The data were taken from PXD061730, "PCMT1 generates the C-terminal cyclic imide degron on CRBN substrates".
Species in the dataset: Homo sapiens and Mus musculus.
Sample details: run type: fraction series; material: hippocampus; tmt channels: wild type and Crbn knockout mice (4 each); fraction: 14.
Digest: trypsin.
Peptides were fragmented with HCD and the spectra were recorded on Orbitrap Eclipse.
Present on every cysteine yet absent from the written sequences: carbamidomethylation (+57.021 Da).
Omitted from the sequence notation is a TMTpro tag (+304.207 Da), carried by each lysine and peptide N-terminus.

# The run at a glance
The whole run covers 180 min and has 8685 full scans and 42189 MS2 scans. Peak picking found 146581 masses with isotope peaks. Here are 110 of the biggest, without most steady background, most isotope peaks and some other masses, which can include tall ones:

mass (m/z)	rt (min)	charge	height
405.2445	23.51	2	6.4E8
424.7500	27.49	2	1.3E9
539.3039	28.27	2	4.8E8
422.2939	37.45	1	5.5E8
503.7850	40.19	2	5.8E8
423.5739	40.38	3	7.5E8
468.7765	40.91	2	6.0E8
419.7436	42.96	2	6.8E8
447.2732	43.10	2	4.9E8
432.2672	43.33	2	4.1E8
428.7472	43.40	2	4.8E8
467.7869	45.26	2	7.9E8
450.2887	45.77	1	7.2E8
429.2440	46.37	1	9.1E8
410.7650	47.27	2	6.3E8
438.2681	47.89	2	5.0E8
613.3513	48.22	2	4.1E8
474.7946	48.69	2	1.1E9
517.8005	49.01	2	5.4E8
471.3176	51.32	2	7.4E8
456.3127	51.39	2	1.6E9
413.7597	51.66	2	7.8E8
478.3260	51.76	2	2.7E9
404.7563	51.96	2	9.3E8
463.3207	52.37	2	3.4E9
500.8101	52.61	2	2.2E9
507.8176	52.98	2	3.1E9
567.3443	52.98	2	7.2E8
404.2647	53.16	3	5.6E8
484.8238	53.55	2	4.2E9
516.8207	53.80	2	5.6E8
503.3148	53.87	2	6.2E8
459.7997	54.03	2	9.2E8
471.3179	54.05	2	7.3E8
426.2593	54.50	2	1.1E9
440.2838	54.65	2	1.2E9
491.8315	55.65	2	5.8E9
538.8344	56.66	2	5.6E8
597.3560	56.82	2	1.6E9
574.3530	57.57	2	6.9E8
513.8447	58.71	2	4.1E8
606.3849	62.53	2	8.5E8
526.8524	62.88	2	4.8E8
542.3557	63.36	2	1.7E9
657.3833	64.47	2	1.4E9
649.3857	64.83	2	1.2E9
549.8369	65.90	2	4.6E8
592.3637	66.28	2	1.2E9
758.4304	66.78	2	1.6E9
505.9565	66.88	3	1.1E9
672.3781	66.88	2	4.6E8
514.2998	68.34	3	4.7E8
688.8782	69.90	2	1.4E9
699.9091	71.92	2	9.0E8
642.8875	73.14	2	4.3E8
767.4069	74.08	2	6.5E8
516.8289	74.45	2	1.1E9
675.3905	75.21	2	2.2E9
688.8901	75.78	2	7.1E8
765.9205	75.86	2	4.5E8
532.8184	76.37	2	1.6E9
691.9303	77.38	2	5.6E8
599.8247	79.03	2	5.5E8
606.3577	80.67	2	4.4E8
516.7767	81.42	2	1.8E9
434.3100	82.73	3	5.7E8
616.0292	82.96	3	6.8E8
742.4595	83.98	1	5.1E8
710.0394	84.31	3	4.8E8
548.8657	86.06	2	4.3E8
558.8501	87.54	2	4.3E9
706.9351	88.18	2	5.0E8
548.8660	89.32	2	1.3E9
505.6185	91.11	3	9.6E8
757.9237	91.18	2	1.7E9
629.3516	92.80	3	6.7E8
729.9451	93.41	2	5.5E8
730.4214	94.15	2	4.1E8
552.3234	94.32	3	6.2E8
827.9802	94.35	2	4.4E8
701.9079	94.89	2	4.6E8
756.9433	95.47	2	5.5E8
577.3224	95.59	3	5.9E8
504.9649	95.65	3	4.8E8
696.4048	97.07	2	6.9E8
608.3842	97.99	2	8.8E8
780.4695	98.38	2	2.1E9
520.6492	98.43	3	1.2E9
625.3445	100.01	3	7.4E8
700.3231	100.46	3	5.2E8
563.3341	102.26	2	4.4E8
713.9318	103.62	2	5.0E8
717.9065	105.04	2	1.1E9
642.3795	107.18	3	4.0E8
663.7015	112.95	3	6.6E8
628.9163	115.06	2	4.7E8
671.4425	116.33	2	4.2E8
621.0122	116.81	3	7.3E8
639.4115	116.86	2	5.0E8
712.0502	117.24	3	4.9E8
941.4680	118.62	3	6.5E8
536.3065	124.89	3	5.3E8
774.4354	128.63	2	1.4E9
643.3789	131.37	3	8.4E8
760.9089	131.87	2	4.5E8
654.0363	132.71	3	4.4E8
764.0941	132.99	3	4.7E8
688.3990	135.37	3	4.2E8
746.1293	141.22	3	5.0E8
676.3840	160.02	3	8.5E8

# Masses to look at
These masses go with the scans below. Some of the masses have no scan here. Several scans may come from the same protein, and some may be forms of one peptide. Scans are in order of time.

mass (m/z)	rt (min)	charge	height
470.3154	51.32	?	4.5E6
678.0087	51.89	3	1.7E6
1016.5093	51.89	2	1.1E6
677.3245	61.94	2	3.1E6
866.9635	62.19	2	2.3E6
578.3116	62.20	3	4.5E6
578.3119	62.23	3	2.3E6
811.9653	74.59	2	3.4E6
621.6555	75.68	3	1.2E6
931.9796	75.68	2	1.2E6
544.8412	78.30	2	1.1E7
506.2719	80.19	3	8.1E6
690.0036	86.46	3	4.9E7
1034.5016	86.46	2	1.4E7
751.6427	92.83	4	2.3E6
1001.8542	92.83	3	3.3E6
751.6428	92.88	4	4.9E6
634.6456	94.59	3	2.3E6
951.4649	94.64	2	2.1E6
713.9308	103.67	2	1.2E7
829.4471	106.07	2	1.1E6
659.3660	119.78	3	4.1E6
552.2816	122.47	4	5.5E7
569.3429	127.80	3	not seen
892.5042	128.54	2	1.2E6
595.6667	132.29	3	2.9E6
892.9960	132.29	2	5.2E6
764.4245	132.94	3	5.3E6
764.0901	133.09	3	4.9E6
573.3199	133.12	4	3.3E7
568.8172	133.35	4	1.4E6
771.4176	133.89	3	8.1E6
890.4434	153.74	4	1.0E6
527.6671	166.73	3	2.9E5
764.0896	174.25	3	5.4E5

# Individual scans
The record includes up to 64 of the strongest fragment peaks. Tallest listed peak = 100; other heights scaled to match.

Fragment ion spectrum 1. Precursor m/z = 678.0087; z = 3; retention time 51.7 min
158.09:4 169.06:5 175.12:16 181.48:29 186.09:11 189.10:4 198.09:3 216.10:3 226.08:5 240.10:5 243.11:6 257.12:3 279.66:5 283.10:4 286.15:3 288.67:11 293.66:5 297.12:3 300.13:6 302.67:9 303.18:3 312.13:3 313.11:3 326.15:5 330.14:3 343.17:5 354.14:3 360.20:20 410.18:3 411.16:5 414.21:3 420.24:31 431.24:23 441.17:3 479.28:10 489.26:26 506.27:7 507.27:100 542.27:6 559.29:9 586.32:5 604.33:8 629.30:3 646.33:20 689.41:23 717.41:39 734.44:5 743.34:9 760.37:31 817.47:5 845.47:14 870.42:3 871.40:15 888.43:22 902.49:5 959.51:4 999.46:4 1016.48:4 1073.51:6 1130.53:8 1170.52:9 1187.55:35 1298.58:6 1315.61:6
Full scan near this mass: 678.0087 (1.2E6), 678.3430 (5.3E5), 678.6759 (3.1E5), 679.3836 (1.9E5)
Best hit: DSPLQGGGQQNSQAGQR
Probability correct: 0.99
Runners-up: nothing close
Annotation:
m/z 507.27: b2
m/z 717.41: b4
m/z 1187.55: y12
m/z 420.24: b1
m/z 760.37: y7
m/z 489.26: b2-H2O
m/z 689.41: a4
m/z 431.24: y4
m/z 888.43: y8
m/z 646.33: y6
m/z 360.20: y3
m/z 175.12: y1
m/z 871.40: y8-NH3
m/z 845.47: b5
m/z 186.09: internal QG
m/z 479.28: a2
m/z 1170.52: y12-NH3
m/z 559.29: y5
m/z 743.34: y7-NH3
m/z 1130.53: y11
m/z 604.33: b3
m/z 1073.51: y10
m/z 243.11: internal QN
m/z 1298.58: y13-NH3
m/z 1315.61: y13
m/z 300.13: internal QGGG
m/z 542.27: y5-NH3
m/z 902.49: b6
m/z 586.32: b3-H2O
m/z 343.17: y3-NH3
m/z 817.47: a5
m/z 959.51: b7
m/z 999.46: y9-NH3
m/z 158.09: y1-NH3
m/z 1016.48: y9
m/z 303.18: y2
m/z 286.15: y2-NH3
m/z 198.09: internal SQ-H2O
m/z 330.14: internal QNS
m/z 870.42: y8-H2O
m/z 414.21: y4-NH3
m/z 216.10: internal SQ
m/z 312.13: internal QNS-H2O
m/z 629.30: y6-NH3
m/z 257.12: internal QQ

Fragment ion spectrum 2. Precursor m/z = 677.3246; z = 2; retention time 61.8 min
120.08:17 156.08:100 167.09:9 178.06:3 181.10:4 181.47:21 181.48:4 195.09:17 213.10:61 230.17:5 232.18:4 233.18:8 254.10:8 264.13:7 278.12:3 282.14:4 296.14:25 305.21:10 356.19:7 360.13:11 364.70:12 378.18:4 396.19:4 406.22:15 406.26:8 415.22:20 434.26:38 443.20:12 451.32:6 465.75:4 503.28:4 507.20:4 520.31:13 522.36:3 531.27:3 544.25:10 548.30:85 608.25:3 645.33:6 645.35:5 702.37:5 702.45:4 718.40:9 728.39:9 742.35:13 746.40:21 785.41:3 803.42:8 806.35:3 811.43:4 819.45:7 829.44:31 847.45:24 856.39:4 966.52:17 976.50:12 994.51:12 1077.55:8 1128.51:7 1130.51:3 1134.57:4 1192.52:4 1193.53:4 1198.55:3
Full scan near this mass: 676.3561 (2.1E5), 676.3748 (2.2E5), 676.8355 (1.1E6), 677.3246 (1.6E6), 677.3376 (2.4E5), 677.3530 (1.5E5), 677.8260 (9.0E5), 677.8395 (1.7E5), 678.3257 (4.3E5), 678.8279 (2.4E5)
Best hit: ENPTTFM(+15.99)GH
Probability correct: 0.99
Runners-up: nothing close
Annotation:
m/z 156.08: y1
m/z 548.30: b2
m/z 213.10: y2
m/z 434.26: b1
m/z 829.44: b5-H2O
m/z 296.14: y3-CH4SO
m/z 847.45: b5
m/z 746.40: b4
m/z 966.52: a6
m/z 120.08: immonium F
m/z 195.09: y2-H2O
m/z 742.35: y7-CH4SO
m/z 520.31: a2
m/z 443.20: y4-CH4SO
m/z 976.50: b6-H2O
m/z 994.51: b6
m/z 360.13: y3
m/z 305.21: cleaved tag
m/z 544.25: y5-CH4SO
m/z 718.40: a4
m/z 728.39: b4-H2O
m/z 406.26: a1
m/z 1077.55: b7-CH4SO
m/z 819.45: a5
m/z 645.33: prec-CH4SO++
m/z 645.35: b3
m/z 507.20: y4
m/z 1134.57: b8-CH4SO
m/z 856.39: y8-CH4SO
m/z 806.35: y7
m/z 608.25: y5
m/z 531.27: b2-NH3

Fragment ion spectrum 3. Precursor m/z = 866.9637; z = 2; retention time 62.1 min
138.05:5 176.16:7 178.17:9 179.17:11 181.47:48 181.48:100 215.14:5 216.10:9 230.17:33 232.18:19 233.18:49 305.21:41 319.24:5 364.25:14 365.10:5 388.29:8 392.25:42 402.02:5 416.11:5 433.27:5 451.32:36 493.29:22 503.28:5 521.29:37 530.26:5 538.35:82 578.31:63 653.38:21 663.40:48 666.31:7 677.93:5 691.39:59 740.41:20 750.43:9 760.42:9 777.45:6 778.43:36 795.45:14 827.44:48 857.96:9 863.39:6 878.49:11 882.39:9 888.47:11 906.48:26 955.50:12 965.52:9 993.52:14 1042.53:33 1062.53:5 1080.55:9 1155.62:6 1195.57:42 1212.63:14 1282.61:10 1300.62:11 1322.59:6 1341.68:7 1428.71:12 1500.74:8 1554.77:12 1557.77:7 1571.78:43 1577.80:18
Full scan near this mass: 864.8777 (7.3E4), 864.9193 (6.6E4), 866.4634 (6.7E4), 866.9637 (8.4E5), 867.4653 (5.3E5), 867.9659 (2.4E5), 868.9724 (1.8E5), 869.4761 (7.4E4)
Best hit: SEGLSQSSDSK
Probability correct: 0.99
Runners-up: nothing close
Annotation:
m/z 538.35: y2
m/z 578.31: b3
m/z 691.39: b4
m/z 663.40: a4
m/z 827.44: y5
m/z 1195.57: b9
m/z 392.25: b1
m/z 305.21: cleaved tag
m/z 521.29: b2
m/z 451.32: y1
m/z 778.43: b5
m/z 1042.53: y7
m/z 906.48: b6
m/z 493.29: a2
m/z 653.38: y3
m/z 740.41: y4
m/z 993.52: b7
m/z 1212.63: y9
m/z 364.25: a1
m/z 955.50: y6
m/z 878.49: a6
m/z 888.47: b6-H2O
m/z 1282.61: b10
m/z 750.43: a5
m/z 857.96: prec-H2O++
m/z 760.42: b5-H2O
m/z 1080.55: b8
m/z 216.10: internal SQ
m/z 965.52: a7
m/z 1341.68: y10
m/z 1155.62: y8
m/z 1062.53: b8-H2O
m/z 503.28: b2-H2O

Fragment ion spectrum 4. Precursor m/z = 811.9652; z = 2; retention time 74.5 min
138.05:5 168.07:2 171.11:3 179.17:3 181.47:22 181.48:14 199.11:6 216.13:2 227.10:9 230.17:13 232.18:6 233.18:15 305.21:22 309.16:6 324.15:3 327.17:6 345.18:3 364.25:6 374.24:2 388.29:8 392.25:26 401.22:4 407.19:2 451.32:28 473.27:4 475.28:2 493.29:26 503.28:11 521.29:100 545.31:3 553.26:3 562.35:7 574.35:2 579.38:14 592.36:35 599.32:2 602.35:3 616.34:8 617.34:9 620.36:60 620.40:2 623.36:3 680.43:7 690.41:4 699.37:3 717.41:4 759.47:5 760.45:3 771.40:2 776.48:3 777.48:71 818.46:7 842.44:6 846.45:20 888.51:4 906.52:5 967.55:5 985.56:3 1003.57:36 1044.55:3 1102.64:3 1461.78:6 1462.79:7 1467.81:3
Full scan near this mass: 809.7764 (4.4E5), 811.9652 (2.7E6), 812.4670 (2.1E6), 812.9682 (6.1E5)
Best hit: SEVPEPTQK
Probability correct: 0.99
Runners-up: nothing close
Annotation:
m/z 521.29: b2
m/z 777.48: y4
m/z 620.36: b3
m/z 1003.57: y6
m/z 592.36: a3
m/z 451.32: y1
m/z 493.29: a2
m/z 392.25: b1
m/z 305.21: cleaved tag
m/z 846.45: b5
m/z 579.38: y2
m/z 503.28: b2-H2O
m/z 227.10: internal PE
m/z 616.34: y8++
m/z 680.43: y3
m/z 818.46: a5
m/z 562.35: y2-NH3
m/z 309.16: internal PTQ-H2O
m/z 327.17: internal PTQ
m/z 199.11: internal PT
m/z 364.25: a1
m/z 906.52: y5
m/z 759.47: y4-H2O
m/z 888.51: y5-H2O
m/z 717.41: b4
m/z 1102.64: y7
m/z 553.26: internal PEPTQ
m/z 324.15: internal PEP
m/z 1044.55: b7
m/z 985.56: y6-H2O
m/z 760.45: y4-NH3
m/z 171.11: internal PT-CO
m/z 602.35: b3-H2O

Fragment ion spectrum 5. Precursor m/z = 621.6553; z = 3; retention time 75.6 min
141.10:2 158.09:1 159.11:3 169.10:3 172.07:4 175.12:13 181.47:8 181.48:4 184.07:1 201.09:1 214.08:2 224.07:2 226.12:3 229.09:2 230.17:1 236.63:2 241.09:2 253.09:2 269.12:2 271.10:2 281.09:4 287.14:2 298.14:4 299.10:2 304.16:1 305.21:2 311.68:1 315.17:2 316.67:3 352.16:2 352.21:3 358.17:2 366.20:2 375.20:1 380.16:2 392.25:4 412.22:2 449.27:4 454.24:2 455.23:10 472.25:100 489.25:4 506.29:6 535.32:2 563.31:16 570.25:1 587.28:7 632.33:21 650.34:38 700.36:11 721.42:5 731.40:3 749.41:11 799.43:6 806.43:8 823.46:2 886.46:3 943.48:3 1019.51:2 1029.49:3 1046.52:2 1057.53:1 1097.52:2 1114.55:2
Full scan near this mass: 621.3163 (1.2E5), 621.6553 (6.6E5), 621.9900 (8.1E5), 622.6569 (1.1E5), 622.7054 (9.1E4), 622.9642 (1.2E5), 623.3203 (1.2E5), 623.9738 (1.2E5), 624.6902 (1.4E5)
Best hit: SGGGSVGNGSVLDPAER
Probability correct: 0.99
Runners-up: nothing close
Annotation:
m/z 472.25: y4
m/z 650.34: b5
m/z 632.33: b5-H2O
m/z 563.31: b4
m/z 175.12: y1
m/z 749.41: b6
m/z 700.36: y6
m/z 455.23: y4-NH3
m/z 806.43: b7
m/z 587.28: y5
m/z 799.43: y7
m/z 506.29: b3
m/z 721.42: a6
m/z 172.07: internal GN
m/z 392.25: b1
m/z 449.27: b2
m/z 298.14: internal PAE
m/z 886.46: y8
m/z 731.40: b6-H2O
m/z 943.48: y9
m/z 169.10: internal PA
m/z 229.09: internal GNG
m/z 1114.55: y11
m/z 141.10: internal PA-CO
m/z 305.21: cleaved tag
m/z 1046.52: b10-H2O
m/z 1097.52: y11-NH3
m/z 454.24: y4-H2O
m/z 236.63: y4++
m/z 287.14: y2-NH3
m/z 535.32: a4
m/z 358.17: y3-NH3
m/z 304.16: y2
m/z 570.25: y5-NH3
m/z 158.09: y1-NH3
m/z 1057.53: y10
m/z 375.20: y3
m/z 201.09: internal AE

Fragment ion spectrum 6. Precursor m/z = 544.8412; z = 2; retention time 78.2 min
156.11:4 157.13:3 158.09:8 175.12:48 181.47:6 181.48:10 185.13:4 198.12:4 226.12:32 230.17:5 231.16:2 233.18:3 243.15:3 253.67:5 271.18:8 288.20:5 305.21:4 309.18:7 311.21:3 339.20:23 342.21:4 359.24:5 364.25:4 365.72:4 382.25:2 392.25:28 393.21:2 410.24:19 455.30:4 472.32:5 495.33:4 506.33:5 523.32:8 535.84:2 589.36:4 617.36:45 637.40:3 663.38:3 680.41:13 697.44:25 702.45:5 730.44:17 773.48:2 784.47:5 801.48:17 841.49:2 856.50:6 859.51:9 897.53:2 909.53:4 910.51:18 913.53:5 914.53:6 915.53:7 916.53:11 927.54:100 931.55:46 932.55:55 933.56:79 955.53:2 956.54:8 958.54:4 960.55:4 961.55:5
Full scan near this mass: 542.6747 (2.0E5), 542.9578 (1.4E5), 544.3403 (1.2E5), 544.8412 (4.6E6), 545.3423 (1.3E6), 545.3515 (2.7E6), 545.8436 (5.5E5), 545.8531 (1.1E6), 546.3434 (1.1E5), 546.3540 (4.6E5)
Best hit: SPQLALR
Probability correct: 0.99
Runners-up: nothing close
Annotation:
m/z 175.12: y1
m/z 617.36: b3
m/z 392.25: b1
m/z 697.44: y6
m/z 339.20: internal PQL
m/z 410.24: internal PQLA
m/z 801.48: b5
m/z 730.44: b4
m/z 680.41: y6-NH3
m/z 271.18: y2-NH3
m/z 158.09: y1-NH3
m/z 523.32: internal PQLAL
m/z 359.24: y3
m/z 472.32: y4
m/z 702.45: a4
m/z 288.20: y2
m/z 589.36: a3
m/z 364.25: a1
m/z 305.21: cleaved tag
m/z 342.21: y3-NH3
m/z 455.30: y4-NH3
m/z 773.48: a5
m/z 535.84: prec-H2O++

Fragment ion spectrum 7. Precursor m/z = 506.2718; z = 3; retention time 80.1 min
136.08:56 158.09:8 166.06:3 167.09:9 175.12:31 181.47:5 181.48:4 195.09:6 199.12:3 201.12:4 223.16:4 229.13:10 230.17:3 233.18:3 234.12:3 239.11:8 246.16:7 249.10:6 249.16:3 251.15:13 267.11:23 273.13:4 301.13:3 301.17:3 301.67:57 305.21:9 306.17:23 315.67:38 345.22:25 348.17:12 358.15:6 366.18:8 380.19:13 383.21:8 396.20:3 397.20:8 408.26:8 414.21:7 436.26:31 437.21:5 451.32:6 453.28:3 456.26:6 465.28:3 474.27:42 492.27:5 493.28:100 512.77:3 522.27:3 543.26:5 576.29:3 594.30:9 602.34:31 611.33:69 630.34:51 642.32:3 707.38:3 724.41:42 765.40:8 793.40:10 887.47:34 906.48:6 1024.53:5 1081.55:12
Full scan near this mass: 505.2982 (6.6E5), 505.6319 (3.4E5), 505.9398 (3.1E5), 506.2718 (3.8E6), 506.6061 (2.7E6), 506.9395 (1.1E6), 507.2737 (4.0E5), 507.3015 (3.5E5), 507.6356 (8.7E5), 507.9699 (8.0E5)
Best hit: MGHYLHEVAR
Probability correct: 0.99
Runners-up: nothing close
Annotation:
m/z 493.28: b2
m/z 611.33: y5
m/z 136.08: immonium Y
m/z 630.34: b3
m/z 474.27: y4
m/z 724.41: y6
m/z 315.67: b3++
m/z 887.47: y7
m/z 175.12: y1
m/z 436.26: b1
m/z 602.34: a3
m/z 345.22: y3
m/z 306.17: y5++
m/z 267.11: internal HE
m/z 380.19: internal LHE
m/z 251.15: internal LH
m/z 1081.55: y9
m/z 348.17: internal HEV-H2O
m/z 793.40: b4
m/z 229.13: y2-NH3
m/z 594.30: y5-NH3
m/z 167.09: internal GH-CO
m/z 305.21: cleaved tag
m/z 397.20: b4++
m/z 239.11: internal HE-CO
m/z 366.18: internal HEV
m/z 408.26: a1
m/z 765.40: a4
m/z 158.09: y1-NH3
m/z 246.16: y2
m/z 414.21: internal HYL
m/z 906.48: b5
m/z 195.09: internal GH
m/z 249.10: internal HE-H2O
m/z 358.15: internal GHY
m/z 456.26: y4-H2O
m/z 543.26: internal YLHE
m/z 1024.53: y8
m/z 437.21: internal HEVA
m/z 223.16: internal LH-CO
m/z 273.13: internal HY-CO
m/z 301.13: internal HY
m/z 465.28: a2
m/z 512.77: y8++
m/z 522.27: b6++
m/z 707.38: y6-NH3

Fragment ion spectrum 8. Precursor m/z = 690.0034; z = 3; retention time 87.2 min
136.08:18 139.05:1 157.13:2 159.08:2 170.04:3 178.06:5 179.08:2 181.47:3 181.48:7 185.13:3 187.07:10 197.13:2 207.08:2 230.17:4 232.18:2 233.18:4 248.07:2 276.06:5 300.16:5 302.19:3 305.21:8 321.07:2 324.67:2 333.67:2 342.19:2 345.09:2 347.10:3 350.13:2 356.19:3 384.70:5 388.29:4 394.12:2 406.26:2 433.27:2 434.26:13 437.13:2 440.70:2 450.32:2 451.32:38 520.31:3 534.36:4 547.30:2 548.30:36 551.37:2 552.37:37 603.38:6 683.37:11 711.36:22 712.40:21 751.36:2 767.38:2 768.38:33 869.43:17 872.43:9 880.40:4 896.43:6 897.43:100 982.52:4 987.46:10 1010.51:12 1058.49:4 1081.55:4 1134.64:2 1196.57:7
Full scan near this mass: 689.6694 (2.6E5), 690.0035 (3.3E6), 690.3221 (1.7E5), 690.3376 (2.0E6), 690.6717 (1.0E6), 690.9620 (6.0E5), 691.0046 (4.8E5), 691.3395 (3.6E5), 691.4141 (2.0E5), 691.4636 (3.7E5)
Best hit: ENYGELADCCTK
Probability correct: 0.99
Runners-up: nothing close
Annotation:
m/z 897.43: b5
m/z 451.32: y1
m/z 552.37: y2
m/z 548.30: b2
m/z 768.38: b4
m/z 711.36: b3
m/z 712.40: y3
m/z 136.08: immonium Y
m/z 869.43: a5
m/z 434.26: b1
m/z 1010.51: b6
m/z 683.37: a3
m/z 187.07: internal GE
m/z 987.46: y5
m/z 872.43: y4
m/z 305.21: cleaved tag
m/z 1196.57: b8
m/z 276.06: internal DC
m/z 300.16: internal GEL
m/z 1081.55: b7
m/z 880.40: b5-NH3
m/z 534.36: y2-H2O
m/z 982.52: a6
m/z 1058.49: y6
m/z 185.13: internal LA
m/z 347.10: internal ADC
m/z 520.31: a2
m/z 406.26: a1
m/z 751.36: b4-NH3
m/z 159.08: internal GE-CO
m/z 350.13: internal YGE
m/z 157.13: internal LA-CO
m/z 321.07: internal CC
m/z 248.07: internal DC-CO

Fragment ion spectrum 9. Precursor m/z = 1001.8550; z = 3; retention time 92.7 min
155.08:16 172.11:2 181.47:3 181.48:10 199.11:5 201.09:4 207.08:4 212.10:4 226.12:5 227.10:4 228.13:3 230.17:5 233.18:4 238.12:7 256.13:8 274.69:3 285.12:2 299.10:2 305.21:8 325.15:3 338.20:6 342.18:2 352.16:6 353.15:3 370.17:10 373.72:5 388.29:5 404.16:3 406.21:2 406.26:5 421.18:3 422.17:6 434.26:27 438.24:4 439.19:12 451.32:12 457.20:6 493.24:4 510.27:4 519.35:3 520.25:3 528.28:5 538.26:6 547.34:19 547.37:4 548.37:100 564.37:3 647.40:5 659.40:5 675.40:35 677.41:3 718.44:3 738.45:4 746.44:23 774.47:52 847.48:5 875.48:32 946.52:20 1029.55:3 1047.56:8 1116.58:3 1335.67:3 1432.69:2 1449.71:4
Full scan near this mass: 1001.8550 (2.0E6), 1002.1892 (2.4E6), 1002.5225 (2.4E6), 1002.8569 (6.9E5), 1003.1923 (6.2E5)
Best hit: ELQAEATSSNNPGAPGTNSVPEPK
Probability correct: 0.99
Runners-up: nothing close
Annotation:
m/z 548.37: y2
m/z 774.47: y4
m/z 675.40: b3
m/z 875.48: b5
m/z 434.26: b1
m/z 746.44: b4
m/z 946.52: b6
m/z 547.34: b2
m/z 155.08: internal PG
m/z 451.32: y1
m/z 370.17: internal PGTN
m/z 256.13: internal PGT
m/z 305.21: cleaved tag
m/z 1047.56: b7
m/z 238.12: internal PGT-H2O
m/z 457.20: internal PGTNS
m/z 847.48: a5
m/z 226.12: internal PGA
m/z 647.40: a3
m/z 406.26: a1
m/z 199.11: internal PE-CO
m/z 659.40: y3-H2O
m/z 227.10: internal PE
m/z 212.10: internal NP
m/z 1449.71: b11
m/z 201.09: internal AE
m/z 677.41: y3
m/z 1029.55: b7-H2O
m/z 1116.58: b8-H2O
m/z 1335.67: b10
m/z 718.44: a4
m/z 519.35: a2
m/z 274.69: y2++
m/z 1432.69: b11-NH3

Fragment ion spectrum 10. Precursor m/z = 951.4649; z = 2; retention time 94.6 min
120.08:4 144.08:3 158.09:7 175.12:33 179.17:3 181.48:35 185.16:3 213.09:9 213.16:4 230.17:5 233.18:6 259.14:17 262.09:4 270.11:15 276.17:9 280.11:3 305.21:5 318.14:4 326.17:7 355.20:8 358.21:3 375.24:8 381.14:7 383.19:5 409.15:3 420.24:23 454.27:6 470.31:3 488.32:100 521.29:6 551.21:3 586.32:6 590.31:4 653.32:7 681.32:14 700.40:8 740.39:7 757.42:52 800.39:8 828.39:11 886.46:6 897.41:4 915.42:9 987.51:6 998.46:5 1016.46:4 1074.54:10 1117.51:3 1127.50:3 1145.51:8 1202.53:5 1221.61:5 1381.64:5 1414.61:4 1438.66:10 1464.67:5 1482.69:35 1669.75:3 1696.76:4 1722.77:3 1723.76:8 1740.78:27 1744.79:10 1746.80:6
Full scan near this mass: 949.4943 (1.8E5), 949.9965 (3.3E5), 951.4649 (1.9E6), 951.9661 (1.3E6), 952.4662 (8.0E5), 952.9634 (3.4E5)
Best hit: DTCFSTEGPN(+0.98)LVTR
Probability correct: 0.99
Runners-up: nothing close
Annotation:
m/z 488.32: y4
m/z 757.42: y7
m/z 1482.69: y13
m/z 175.12: y1
m/z 420.24: b1
m/z 259.14: y2-NH3
m/z 270.11: internal GPN(+0.98)
m/z 681.32: b3
m/z 828.39: b4
m/z 1074.54: y10
m/z 213.09: internal PN(+0.98)
m/z 915.42: b5
m/z 276.17: y2
m/z 1145.51: b7
m/z 700.40: y6
m/z 800.39: a4
m/z 375.24: y3
m/z 740.39: y7-NH3
m/z 158.09: y1-NH3
m/z 653.32: a3
m/z 326.17: internal PN(+0.98)L
m/z 586.32: y5-NH3
m/z 987.51: y9
m/z 886.46: y8
m/z 521.29: b2
m/z 1221.61: y11
m/z 998.46: b6-H2O
m/z 383.19: internal GPN(+0.98)L
m/z 1381.64: y12
m/z 1464.67: y13-H2O
m/z 305.21: cleaved tag
m/z 1202.53: b8
m/z 262.09: internal TC
m/z 1414.61: b10
m/z 897.41: b5-H2O
m/z 120.08: immonium F
m/z 1016.46: b6
m/z 213.16: internal LV
m/z 358.21: y3-NH3
m/z 185.16: internal LV-CO
m/z 470.31: y4-H2O
m/z 409.15: internal TCF
m/z 1127.50: b7-H2O
m/z 1117.51: a7

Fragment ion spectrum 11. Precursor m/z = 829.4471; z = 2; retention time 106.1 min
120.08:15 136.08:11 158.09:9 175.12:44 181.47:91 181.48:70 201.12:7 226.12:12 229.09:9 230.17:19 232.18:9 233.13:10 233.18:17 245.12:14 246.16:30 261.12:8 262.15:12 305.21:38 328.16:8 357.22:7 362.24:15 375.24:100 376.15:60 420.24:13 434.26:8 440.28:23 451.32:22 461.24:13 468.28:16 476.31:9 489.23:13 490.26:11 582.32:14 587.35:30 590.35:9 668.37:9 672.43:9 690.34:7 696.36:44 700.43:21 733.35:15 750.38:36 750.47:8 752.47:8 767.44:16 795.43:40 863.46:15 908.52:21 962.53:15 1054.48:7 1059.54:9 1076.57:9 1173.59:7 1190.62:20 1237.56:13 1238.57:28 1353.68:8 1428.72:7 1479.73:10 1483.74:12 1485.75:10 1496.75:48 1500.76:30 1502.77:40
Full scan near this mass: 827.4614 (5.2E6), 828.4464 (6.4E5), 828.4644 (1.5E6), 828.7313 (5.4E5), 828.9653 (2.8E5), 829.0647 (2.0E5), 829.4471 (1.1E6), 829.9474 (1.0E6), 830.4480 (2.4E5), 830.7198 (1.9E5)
Best hit: YNNVLPYDISR
Probability correct: 0.99
Runners-up: nothing close
Annotation:
m/z 375.24: y3
m/z 376.15: internal PYD
m/z 696.36: b3
m/z 175.12: y1
m/z 795.43: b4
m/z 305.21: cleaved tag
m/z 750.38: y6
m/z 440.28: a1
m/z 908.52: b5
m/z 1190.62: y10
m/z 468.28: b1
m/z 767.44: a4
m/z 962.53: y8
m/z 733.35: y6-NH3
m/z 863.46: y7
m/z 582.32: b2
m/z 245.12: y2-NH3
m/z 489.23: internal LPYD
m/z 262.15: y2
m/z 490.26: y4
m/z 136.08: immonium Y
m/z 158.09: y1-NH3
m/z 1059.54: y9-NH3
m/z 668.37: a3
m/z 1076.57: y9
m/z 328.16: internal NNV
m/z 1173.59: y10-NH3
m/z 357.22: y3-H2O

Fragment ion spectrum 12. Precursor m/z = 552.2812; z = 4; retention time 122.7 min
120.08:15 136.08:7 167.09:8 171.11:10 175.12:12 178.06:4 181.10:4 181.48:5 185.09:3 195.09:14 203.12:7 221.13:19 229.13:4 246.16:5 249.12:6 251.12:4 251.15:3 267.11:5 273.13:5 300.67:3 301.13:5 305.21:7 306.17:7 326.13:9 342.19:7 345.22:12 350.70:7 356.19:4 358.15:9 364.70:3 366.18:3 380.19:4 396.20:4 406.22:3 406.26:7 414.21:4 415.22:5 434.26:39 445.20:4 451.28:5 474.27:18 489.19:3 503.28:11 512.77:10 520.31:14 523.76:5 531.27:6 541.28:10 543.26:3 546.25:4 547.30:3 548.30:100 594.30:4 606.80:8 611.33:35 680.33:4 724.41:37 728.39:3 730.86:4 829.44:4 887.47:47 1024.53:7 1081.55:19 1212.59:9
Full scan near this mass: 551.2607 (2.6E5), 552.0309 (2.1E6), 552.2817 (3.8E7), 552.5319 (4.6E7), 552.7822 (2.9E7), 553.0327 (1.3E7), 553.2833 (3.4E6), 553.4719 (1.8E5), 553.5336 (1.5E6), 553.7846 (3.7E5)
Against scan 7, the neutral mass is about 689.30 Da heavier. The peaks in common include that scan's y4, y5, y5++, y6, y7, y8, y8++ and y9.
Best hit: ENPTTFMGHYLHEVAR
Probability correct: 0.99
Runners-up: nothing close
Annotation:
m/z 548.30: b2
m/z 887.47: y7
m/z 434.26: b1
m/z 724.41: y6
m/z 611.33: y5
m/z 1081.55: y9
m/z 221.13: internal TF-CO
m/z 474.27: y4
m/z 120.08: immonium F
m/z 520.31: a2
m/z 195.09: internal GH
m/z 175.12: y1
m/z 345.22: y3
m/z 171.11: internal VA
m/z 512.77: y8++
m/z 541.28: y9++
m/z 358.15: internal GHY
m/z 326.13: internal MGH
m/z 1212.59: y10
m/z 167.09: internal GH-CO
m/z 606.80: y10++
m/z 1024.53: y8
m/z 305.21: cleaved tag
m/z 136.08: immonium Y
m/z 306.17: y5++
m/z 406.26: a1
m/z 531.27: b2-NH3
m/z 249.12: internal TF
m/z 246.16: y2
m/z 267.11: internal HE
m/z 301.13: internal HY
m/z 273.13: internal HY-CO
m/z 414.21: internal HYL
m/z 680.33: y11++
m/z 594.30: y5-NH3
m/z 730.86: y12++
m/z 829.44: b5-H2O
m/z 380.19: internal LHE
m/z 229.13: y2-NH3
m/z 543.26: internal YLHE
m/z 251.15: internal LH
m/z 728.39: b4-H2O
m/z 489.19: internal MGHY
m/z 366.18: internal HEV

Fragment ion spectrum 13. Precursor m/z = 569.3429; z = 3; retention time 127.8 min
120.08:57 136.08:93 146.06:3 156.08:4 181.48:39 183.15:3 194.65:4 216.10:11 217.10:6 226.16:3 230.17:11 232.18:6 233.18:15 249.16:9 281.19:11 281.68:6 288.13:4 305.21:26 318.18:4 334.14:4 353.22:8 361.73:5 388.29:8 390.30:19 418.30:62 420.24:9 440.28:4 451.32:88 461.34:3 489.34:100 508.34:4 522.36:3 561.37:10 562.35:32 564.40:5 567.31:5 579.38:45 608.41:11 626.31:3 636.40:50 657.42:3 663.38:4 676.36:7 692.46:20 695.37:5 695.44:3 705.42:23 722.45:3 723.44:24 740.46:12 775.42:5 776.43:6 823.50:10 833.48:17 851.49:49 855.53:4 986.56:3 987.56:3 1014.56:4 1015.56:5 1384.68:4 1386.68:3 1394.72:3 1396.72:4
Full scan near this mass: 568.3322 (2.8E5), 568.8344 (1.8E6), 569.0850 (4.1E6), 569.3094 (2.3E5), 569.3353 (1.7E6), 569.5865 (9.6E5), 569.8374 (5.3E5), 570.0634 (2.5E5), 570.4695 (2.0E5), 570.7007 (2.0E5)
Best hit: IAFSQYLQK
Probability correct: 0.99
Runners-up: nothing close
Annotation:
m/z 489.34: b2
m/z 136.08: immonium Y
m/z 451.32: y1
m/z 418.30: b1
m/z 120.08: immonium F
m/z 636.40: b3
m/z 851.49: b5
m/z 579.38: y2
m/z 562.35: y2-NH3
m/z 305.21: cleaved tag
m/z 723.44: b4
m/z 705.42: b4-H2O
m/z 692.46: y3
m/z 390.30: a1
m/z 833.48: b5-H2O
m/z 608.41: a3
m/z 216.10: internal SQ
m/z 823.50: a5
m/z 561.37: y2-H2O
m/z 281.68: y2-NH3++
m/z 1015.56: b6 isotope
m/z 1014.56: b6
m/z 855.53: y4
m/z 461.34: a2
m/z 226.16: y1++
m/z 695.44: a4
m/z 987.56: a6 isotope
m/z 986.56: a6

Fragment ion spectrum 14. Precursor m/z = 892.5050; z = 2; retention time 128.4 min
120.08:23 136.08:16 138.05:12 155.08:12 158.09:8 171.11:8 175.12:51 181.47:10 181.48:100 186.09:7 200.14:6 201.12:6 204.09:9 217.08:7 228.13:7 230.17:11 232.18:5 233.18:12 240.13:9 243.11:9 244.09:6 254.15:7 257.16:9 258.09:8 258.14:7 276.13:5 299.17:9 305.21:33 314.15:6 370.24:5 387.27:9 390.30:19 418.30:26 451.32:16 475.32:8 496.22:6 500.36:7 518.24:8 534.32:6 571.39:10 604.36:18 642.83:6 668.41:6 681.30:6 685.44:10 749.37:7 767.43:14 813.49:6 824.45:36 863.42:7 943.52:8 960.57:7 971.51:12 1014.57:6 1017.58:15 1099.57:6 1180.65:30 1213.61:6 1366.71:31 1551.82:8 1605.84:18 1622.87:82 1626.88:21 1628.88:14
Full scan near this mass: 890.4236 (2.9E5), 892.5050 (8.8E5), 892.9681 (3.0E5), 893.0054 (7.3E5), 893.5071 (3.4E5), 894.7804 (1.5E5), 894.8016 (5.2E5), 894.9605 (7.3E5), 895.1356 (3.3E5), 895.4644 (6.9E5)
Best hit: LGEYGFQNAILVR
Probability correct: 0.60
Runners-up: LGEYGFQNALIVR (prob. 0.35)
Annotation for the leading candidate:
m/z 175.12: y1
m/z 824.45: b5
m/z 305.21: cleaved tag
m/z 1366.71: y12
m/z 1180.65: y10
m/z 418.30: b1
m/z 120.08: immonium F
m/z 390.30: a1
m/z 604.36: b3
m/z 136.08: immonium Y
m/z 1017.58: y9
m/z 767.43: b4
m/z 971.51: b6
m/z 571.39: y5
m/z 685.44: y6
m/z 243.11: internal QN
m/z 387.27: y3
m/z 257.16: y2-NH3
m/z 299.17: internal NAI
m/z 475.32: b2
m/z 943.52: a6
m/z 158.09: y1-NH3
m/z 186.09: internal NA
m/z 960.57: y8
m/z 500.36: y4
m/z 813.49: y7
m/z 496.22: internal YGFQ
m/z 314.15: internal QNA
m/z 1099.57: b7
m/z 668.41: y6-NH3
m/z 1213.61: b8
m/z 276.13: internal FQ
m/z 370.24: y3-NH3

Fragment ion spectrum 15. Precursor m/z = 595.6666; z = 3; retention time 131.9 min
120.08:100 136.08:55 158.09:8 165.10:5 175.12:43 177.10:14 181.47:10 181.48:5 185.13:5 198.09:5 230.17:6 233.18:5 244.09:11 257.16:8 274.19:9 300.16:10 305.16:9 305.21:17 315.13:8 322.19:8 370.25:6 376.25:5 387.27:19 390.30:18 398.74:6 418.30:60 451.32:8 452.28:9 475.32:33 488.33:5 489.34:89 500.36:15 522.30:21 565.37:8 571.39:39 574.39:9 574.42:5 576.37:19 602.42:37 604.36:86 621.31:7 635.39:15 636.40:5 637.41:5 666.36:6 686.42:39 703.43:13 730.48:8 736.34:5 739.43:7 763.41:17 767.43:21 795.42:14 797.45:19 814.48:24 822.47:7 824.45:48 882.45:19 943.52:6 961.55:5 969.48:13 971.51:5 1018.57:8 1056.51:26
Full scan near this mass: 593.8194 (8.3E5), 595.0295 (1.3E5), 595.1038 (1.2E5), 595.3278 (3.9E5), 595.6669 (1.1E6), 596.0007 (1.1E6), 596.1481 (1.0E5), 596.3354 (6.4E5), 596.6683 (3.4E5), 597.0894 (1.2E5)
Best hit: LGEYGFQN(+0.98)AILVR
Probability correct: 0.85
Runners-up: LGEYGFQN(+0.98)ALIVR (prob. 0.10)
Annotation for the leading candidate:
m/z 120.08: immonium F
m/z 604.36: b3
m/z 418.30: b1
m/z 136.08: immonium Y
m/z 824.45: b5
m/z 175.12: y1
m/z 571.39: y5
m/z 686.42: y6
m/z 475.32: b2
m/z 814.48: y7
m/z 767.43: b4
m/z 797.45: y7-NH3
m/z 387.27: y3
m/z 576.37: a3
m/z 390.30: a1
m/z 305.21: cleaved tag
m/z 500.36: y4
m/z 244.09: internal QN(+0.98)
m/z 300.16: internal N(+0.98)AI
m/z 274.19: y2
m/z 1018.57: y9
m/z 257.16: y2-NH3
m/z 158.09: y1-NH3
m/z 315.13: internal QN(+0.98)A
m/z 739.43: a4
m/z 370.25: y3-NH3
m/z 943.52: a6
m/z 971.51: b6
m/z 961.55: y8
m/z 185.13: internal AI

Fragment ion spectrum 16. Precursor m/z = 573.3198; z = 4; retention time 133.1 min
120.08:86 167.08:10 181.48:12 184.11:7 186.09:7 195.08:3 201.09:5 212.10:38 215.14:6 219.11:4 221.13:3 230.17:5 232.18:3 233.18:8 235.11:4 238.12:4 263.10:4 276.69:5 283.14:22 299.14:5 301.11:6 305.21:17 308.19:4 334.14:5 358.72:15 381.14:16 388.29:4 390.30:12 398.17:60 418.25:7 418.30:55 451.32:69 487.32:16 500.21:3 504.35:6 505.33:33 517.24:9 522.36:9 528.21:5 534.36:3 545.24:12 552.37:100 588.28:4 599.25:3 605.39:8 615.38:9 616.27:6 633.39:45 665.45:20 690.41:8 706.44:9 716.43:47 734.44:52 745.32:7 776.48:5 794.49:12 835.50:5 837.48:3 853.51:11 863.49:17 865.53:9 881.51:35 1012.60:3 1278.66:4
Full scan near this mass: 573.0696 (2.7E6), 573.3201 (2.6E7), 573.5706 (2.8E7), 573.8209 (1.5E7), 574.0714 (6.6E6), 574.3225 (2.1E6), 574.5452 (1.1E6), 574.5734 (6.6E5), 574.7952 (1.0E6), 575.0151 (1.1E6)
Best hit: LSQTFPNADFAEITK
Probability correct: 0.99
Runners-up: nothing close
Annotation:
m/z 552.37: y2
m/z 120.08: immonium F
m/z 451.32: y1
m/z 398.17: internal PNAD
m/z 418.30: b1
m/z 734.44: b4
m/z 716.43: b4-H2O
m/z 633.39: b3
m/z 212.10: internal PN
m/z 881.51: b5
m/z 505.33: b2
m/z 283.14: internal PNA
m/z 665.45: y3
m/z 305.21: cleaved tag
m/z 863.49: b5-H2O
m/z 487.32: b2-H2O
m/z 390.30: a1
m/z 794.49: y4
m/z 545.24: internal PNADF
m/z 853.51: a5
m/z 706.44: a4
m/z 615.38: b3-H2O
m/z 865.53: y5
m/z 605.39: a3
m/z 186.09: internal NA
m/z 184.11: internal PN-CO
m/z 301.11: internal NAD
m/z 215.14: internal IT
m/z 616.27: internal PNADFA
m/z 334.14: internal ADF
m/z 201.09: internal AE
m/z 276.69: y2++
m/z 776.48: y4-H2O
m/z 235.11: internal DF-CO
m/z 263.10: internal DF
m/z 1278.66: b9
m/z 219.11: internal FA
m/z 534.36: y2-H2O
m/z 1012.60: y6

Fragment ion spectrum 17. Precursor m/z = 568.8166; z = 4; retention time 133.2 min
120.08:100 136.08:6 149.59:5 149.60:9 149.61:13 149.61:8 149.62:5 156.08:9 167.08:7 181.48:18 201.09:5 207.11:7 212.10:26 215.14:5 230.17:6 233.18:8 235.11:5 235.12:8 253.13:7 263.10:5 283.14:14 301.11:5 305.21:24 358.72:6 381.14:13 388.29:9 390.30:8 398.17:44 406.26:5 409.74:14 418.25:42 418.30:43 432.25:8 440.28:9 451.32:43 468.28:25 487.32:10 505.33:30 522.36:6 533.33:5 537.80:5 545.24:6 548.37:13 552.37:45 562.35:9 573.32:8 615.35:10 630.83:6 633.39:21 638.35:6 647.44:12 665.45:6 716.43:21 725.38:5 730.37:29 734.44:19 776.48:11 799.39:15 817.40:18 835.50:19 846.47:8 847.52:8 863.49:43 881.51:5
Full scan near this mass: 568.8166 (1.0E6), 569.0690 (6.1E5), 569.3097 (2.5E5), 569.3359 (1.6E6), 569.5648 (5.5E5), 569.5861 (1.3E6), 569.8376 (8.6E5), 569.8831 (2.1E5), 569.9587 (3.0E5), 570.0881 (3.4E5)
Best hit: none found

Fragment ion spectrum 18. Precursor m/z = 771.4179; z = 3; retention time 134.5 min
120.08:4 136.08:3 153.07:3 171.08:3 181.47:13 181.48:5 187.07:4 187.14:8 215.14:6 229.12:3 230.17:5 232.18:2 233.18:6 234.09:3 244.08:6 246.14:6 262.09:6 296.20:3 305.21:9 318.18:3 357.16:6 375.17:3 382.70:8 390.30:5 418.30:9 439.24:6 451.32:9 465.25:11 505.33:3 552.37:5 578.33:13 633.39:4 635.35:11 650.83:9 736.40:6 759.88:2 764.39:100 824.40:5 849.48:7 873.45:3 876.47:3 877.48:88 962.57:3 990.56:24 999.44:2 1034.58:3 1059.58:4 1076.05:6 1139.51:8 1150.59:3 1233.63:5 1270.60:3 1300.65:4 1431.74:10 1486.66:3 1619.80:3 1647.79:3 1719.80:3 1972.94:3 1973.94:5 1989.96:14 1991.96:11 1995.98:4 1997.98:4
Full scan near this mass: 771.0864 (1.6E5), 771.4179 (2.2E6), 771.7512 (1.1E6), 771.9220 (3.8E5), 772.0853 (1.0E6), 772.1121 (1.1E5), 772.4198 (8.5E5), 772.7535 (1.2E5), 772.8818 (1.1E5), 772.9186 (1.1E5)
Best hit: LSQTFPNADFAEITK with a sodium ion in place of a proton (+21.982 Da); the site is not settled
Probability correct: 0.40
Runners-up: nothing close
Annotation:
m/z 1431.74: y10
m/z 418.30: b1
m/z 451.32: y1
m/z 305.21: cleaved tag
m/z 552.37: y2
m/z 390.30: a1
m/z 1300.65: b9
m/z 120.08: immonium F
m/z 633.39: b3
m/z 1619.80: a12
m/z 505.33: b2
m/z 1647.79: b12

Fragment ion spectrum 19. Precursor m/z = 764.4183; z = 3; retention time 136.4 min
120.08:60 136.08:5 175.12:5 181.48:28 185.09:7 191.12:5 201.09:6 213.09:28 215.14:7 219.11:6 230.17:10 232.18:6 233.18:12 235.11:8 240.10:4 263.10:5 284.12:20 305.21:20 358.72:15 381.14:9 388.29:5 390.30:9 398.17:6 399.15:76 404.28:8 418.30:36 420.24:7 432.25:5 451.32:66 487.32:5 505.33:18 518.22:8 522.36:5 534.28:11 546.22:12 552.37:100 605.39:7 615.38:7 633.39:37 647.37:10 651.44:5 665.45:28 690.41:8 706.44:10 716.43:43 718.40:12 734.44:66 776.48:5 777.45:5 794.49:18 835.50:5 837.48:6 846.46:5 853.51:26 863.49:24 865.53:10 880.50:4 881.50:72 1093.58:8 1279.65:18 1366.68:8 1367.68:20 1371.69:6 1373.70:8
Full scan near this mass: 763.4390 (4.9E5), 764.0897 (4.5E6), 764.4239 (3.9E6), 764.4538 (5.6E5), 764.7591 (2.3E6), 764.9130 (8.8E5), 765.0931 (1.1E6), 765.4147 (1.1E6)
Against scan 16, this peptide measures about 0.98 Da heavier. Shared peaks include that scan's b3, b4, b5, y1, y2, y3, y4 and y5. Moved by the same mass: that scan's b9 to 1279.65.
Best hit: LSQTFPN(+0.98)ADFAEITK
Probability correct: 0.95
Runners-up: nothing close
Annotation:
m/z 552.37: y2
m/z 399.15: internal PN(+0.98)AD
m/z 881.50: b5
m/z 734.44: b4
m/z 451.32: y1
m/z 120.08: immonium F
m/z 716.43: b4-H2O
m/z 633.39: b3
m/z 418.30: b1
m/z 213.09: internal PN(+0.98)
m/z 665.45: y3
m/z 853.51: a5
m/z 863.49: b5-H2O
m/z 305.21: cleaved tag
m/z 284.12: internal PN(+0.98)A
m/z 1279.65: b9
m/z 794.49: y4
m/z 505.33: b2
m/z 546.22: internal PN(+0.98)ADF
m/z 706.44: a4
m/z 865.53: y5
m/z 390.30: a1
m/z 235.11: internal DF-CO
m/z 1093.58: b7
m/z 605.39: a3
m/z 185.09: internal PN(+0.98)-CO
m/z 215.14: internal IT
m/z 615.38: b3-H2O
m/z 201.09: internal AE
m/z 219.11: internal FA
m/z 487.32: b2-H2O
m/z 191.12: internal FA-CO
m/z 776.48: y4-H2O
m/z 263.10: internal DF

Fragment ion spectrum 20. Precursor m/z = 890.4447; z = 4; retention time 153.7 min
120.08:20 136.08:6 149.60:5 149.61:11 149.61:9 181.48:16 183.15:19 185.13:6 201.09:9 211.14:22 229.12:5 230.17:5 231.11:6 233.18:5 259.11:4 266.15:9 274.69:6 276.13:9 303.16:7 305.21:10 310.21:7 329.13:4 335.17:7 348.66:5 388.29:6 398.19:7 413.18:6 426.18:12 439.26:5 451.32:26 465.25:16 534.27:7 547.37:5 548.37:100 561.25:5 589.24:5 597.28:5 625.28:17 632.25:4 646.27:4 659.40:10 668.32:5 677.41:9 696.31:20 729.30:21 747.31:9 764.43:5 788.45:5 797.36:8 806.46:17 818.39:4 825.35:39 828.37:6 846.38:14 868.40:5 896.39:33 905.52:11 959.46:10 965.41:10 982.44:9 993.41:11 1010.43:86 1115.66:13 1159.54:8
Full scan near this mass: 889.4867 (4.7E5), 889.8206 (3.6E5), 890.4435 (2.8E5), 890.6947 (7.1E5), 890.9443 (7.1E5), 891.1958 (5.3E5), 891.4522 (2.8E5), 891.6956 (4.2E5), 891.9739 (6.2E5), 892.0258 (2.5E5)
Best hit: CCAEANPPACYGTVLAEFQPLVEEPK
Probability correct: 0.90
Runners-up: nothing close
Annotation:
m/z 548.37: y2
m/z 1010.43: b6
m/z 825.35: b4
m/z 896.39: b5
m/z 451.32: y1
m/z 211.14: internal PL
m/z 120.08: immonium F
m/z 696.31: b3
m/z 183.15: internal PL-CO
m/z 625.28: b2
m/z 806.46: y4
m/z 465.25: b1
m/z 1115.66: y7
m/z 426.18: internal PPAC
m/z 905.52: y5
m/z 993.41: b6-NH3
m/z 305.21: cleaved tag
m/z 659.40: y3-H2O
m/z 677.41: y3
m/z 982.44: a6
m/z 266.15: internal PPA
m/z 201.09: internal AE
m/z 276.13: internal FQ
m/z 797.36: a4
m/z 310.21: internal PLV
m/z 274.69: y2++
m/z 136.08: immonium Y
m/z 185.13: internal LA
m/z 668.32: a3
m/z 589.24: internal PPACY
m/z 597.28: a2
m/z 788.45: y4-H2O
m/z 868.40: a5
m/z 229.12: internal VE
m/z 439.26: internal PLVE
m/z 329.13: internal PAC
m/z 646.27: internal PPACYG

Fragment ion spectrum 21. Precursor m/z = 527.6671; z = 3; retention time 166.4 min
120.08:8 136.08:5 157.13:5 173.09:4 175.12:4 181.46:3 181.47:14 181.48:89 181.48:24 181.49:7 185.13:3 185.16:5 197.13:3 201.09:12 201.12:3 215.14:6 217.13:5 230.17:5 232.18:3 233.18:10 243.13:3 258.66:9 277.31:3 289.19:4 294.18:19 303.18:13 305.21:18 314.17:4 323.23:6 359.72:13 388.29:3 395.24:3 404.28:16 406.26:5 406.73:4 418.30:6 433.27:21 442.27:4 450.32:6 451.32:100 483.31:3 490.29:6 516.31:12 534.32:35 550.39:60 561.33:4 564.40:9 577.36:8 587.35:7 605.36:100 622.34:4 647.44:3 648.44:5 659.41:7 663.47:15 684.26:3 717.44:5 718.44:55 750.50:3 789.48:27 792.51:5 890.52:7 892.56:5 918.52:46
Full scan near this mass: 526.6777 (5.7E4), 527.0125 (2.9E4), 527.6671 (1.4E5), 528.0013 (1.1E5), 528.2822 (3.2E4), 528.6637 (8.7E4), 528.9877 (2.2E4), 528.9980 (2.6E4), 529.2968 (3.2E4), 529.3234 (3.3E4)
Best hit: QTALAELVK
Probability correct: 0.99
Runners-up: nothing close
Annotation:
m/z 605.36: b3
m/z 451.32: y1
m/z 550.39: y2
m/z 718.44: b4
m/z 918.52: b6
m/z 534.32: b2
m/z 789.48: b5
m/z 433.27: b1
m/z 305.21: cleaved tag
m/z 663.47: y3
m/z 516.31: b2-H2O
m/z 201.09: internal AE
m/z 577.36: a3
m/z 587.35: b3-H2O
m/z 890.52: a6
m/z 215.14: internal EL-CO
m/z 792.51: y4
m/z 157.13: internal AL-CO
m/z 173.09: internal TA
m/z 314.17: internal LAE
m/z 185.13: internal AL
m/z 243.13: internal EL

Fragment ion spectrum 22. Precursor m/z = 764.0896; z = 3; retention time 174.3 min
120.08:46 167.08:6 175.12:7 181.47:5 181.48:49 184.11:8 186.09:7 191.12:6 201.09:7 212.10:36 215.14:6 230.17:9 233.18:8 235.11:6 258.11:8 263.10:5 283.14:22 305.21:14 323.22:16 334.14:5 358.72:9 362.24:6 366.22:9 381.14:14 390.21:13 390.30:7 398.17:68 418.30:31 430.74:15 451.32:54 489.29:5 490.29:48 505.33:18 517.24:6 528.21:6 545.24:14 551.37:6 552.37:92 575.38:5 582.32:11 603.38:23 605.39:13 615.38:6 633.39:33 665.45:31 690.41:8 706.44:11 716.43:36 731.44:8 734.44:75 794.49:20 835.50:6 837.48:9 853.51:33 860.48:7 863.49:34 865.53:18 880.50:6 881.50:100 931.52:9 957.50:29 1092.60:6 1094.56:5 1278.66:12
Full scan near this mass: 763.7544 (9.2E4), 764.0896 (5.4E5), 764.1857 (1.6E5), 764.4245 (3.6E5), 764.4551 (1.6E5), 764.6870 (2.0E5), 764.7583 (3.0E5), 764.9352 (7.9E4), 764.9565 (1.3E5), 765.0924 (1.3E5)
Same neutral mass as scan 16, in a different charge state, but 41 min later. Shared peaks include that scan's b4, b5, b9, y1, y2, y3, y4 and y5.
Best hit: LSQTFPNADFAEITK
Probability correct: 0.99
Runners-up: nothing close
Annotation:
m/z 881.50: b5
m/z 552.37: y2
m/z 734.44: b4
m/z 398.17: internal PNAD
m/z 451.32: y1
m/z 120.08: immonium F
m/z 212.10: internal PN
m/z 716.43: b4-H2O
m/z 863.49: b5-H2O
m/z 633.39: b3
m/z 853.51: a5
m/z 665.45: y3
m/z 418.30: b1
m/z 283.14: internal PNA
m/z 794.49: y4
m/z 505.33: b2
m/z 865.53: y5
m/z 305.21: cleaved tag
m/z 545.24: internal PNADF
m/z 605.39: a3
m/z 1278.66: b9
m/z 706.44: a4
m/z 184.11: internal PN-CO
m/z 390.30: a1
m/z 186.09: internal NA
m/z 201.09: internal AE
m/z 215.14: internal IT
m/z 615.38: b3-H2O
m/z 1092.60: b7
m/z 235.11: internal DF-CO
m/z 263.10: internal DF
m/z 334.14: internal ADF

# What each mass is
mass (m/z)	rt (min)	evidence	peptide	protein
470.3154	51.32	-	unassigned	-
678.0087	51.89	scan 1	DSPLQGGGQQNSQAGQR	Map4k4
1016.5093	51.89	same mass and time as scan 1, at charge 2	DSPLQGGGQQNSQAGQR	Map4k4
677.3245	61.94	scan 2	ENPTTFM(+15.99)GH	Alb
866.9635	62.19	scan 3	SEGLSQSSDSK	Map4k4
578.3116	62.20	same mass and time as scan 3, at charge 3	SEGLSQSSDSK	Map4k4
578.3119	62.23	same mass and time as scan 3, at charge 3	SEGLSQSSDSK	Map4k4
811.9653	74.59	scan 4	SEVPEPTQK	Map4k4
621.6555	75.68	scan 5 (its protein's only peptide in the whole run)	SGGGSVGNGSVLDPAER	Plec (rests on one peptide)
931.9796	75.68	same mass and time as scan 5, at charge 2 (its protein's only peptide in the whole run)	SGGGSVGNGSVLDPAER	Plec (rests on one peptide)
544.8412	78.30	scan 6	SPQLALR	Ubxn6
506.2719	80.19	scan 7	MGHYLHEVAR	Alb
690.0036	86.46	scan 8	ENYGELADCCTK	Alb
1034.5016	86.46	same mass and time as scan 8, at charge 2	ENYGELADCCTK	Alb
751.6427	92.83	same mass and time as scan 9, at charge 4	ELQAEATSSNNPGAPGTNSVPEPK	Ubxn6
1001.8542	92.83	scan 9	ELQAEATSSNNPGAPGTNSVPEPK	Ubxn6
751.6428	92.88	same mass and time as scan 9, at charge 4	ELQAEATSSNNPGAPGTNSVPEPK	Ubxn6
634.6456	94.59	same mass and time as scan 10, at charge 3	DTCFSTEGPN(+0.98)LVTR	Alb
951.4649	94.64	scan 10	DTCFSTEGPN(+0.98)LVTR	Alb
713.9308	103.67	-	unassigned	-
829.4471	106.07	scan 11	YNNVLPYDISR	Ptprj
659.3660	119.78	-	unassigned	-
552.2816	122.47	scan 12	ENPTTFMGHYLHEVAR	Alb
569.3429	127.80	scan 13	IAFSQYLQK	Alb
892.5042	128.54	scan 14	LGEYGFQNAILVR (I or L uncertain)	Alb
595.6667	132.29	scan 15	LGEYGFQN(+0.98)AILVR	Alb
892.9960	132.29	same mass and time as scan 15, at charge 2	LGEYGFQN(+0.98)AILVR	Alb
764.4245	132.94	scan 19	LSQTFPN(+0.98)ADFAEITK	Alb
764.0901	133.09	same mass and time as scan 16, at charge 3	LSQTFPNADFAEITK	Alb
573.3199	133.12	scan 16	LSQTFPNADFAEITK	Alb
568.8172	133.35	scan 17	unassigned	-
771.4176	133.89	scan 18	LSQTFPNADFAEITK with a sodium ion in place of a proton (+21.982 Da) (unlocalised) (only a guess)	Alb, if the peptide is right
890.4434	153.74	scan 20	CCAEANPPACYGTVLAEFQPLVEEPK	Alb
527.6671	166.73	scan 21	QTALAELVK	Alb
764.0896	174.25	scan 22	LSQTFPNADFAEITK	Alb

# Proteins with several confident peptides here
- Scans 1, 3 and 4: 3 peptides of Mitogen-activated protein kinase kinase kinase kinase 4 (Map4k4, P97820). These scans cover residues 580-599 and 628-644 of its 1233 residues.
- Scans 2, 7, 8, 10, 12, 13, 14, 15, 16, 19, 20, 21 and 22: 10 peptides of Albumin (Alb, P07724). These scans cover residues 49-57, 106-117, 153-168, 243-257, 384-409, 422-434, 550-558 and 589-602 of its 608 residues. Scan 18 may belong here too.
- Scans 6 and 9: 2 peptides of UBX domain-containing protein 6 (Ubxn6, Q99PL6). These scans cover residues 36-42 and 86-109 of its 442 residues.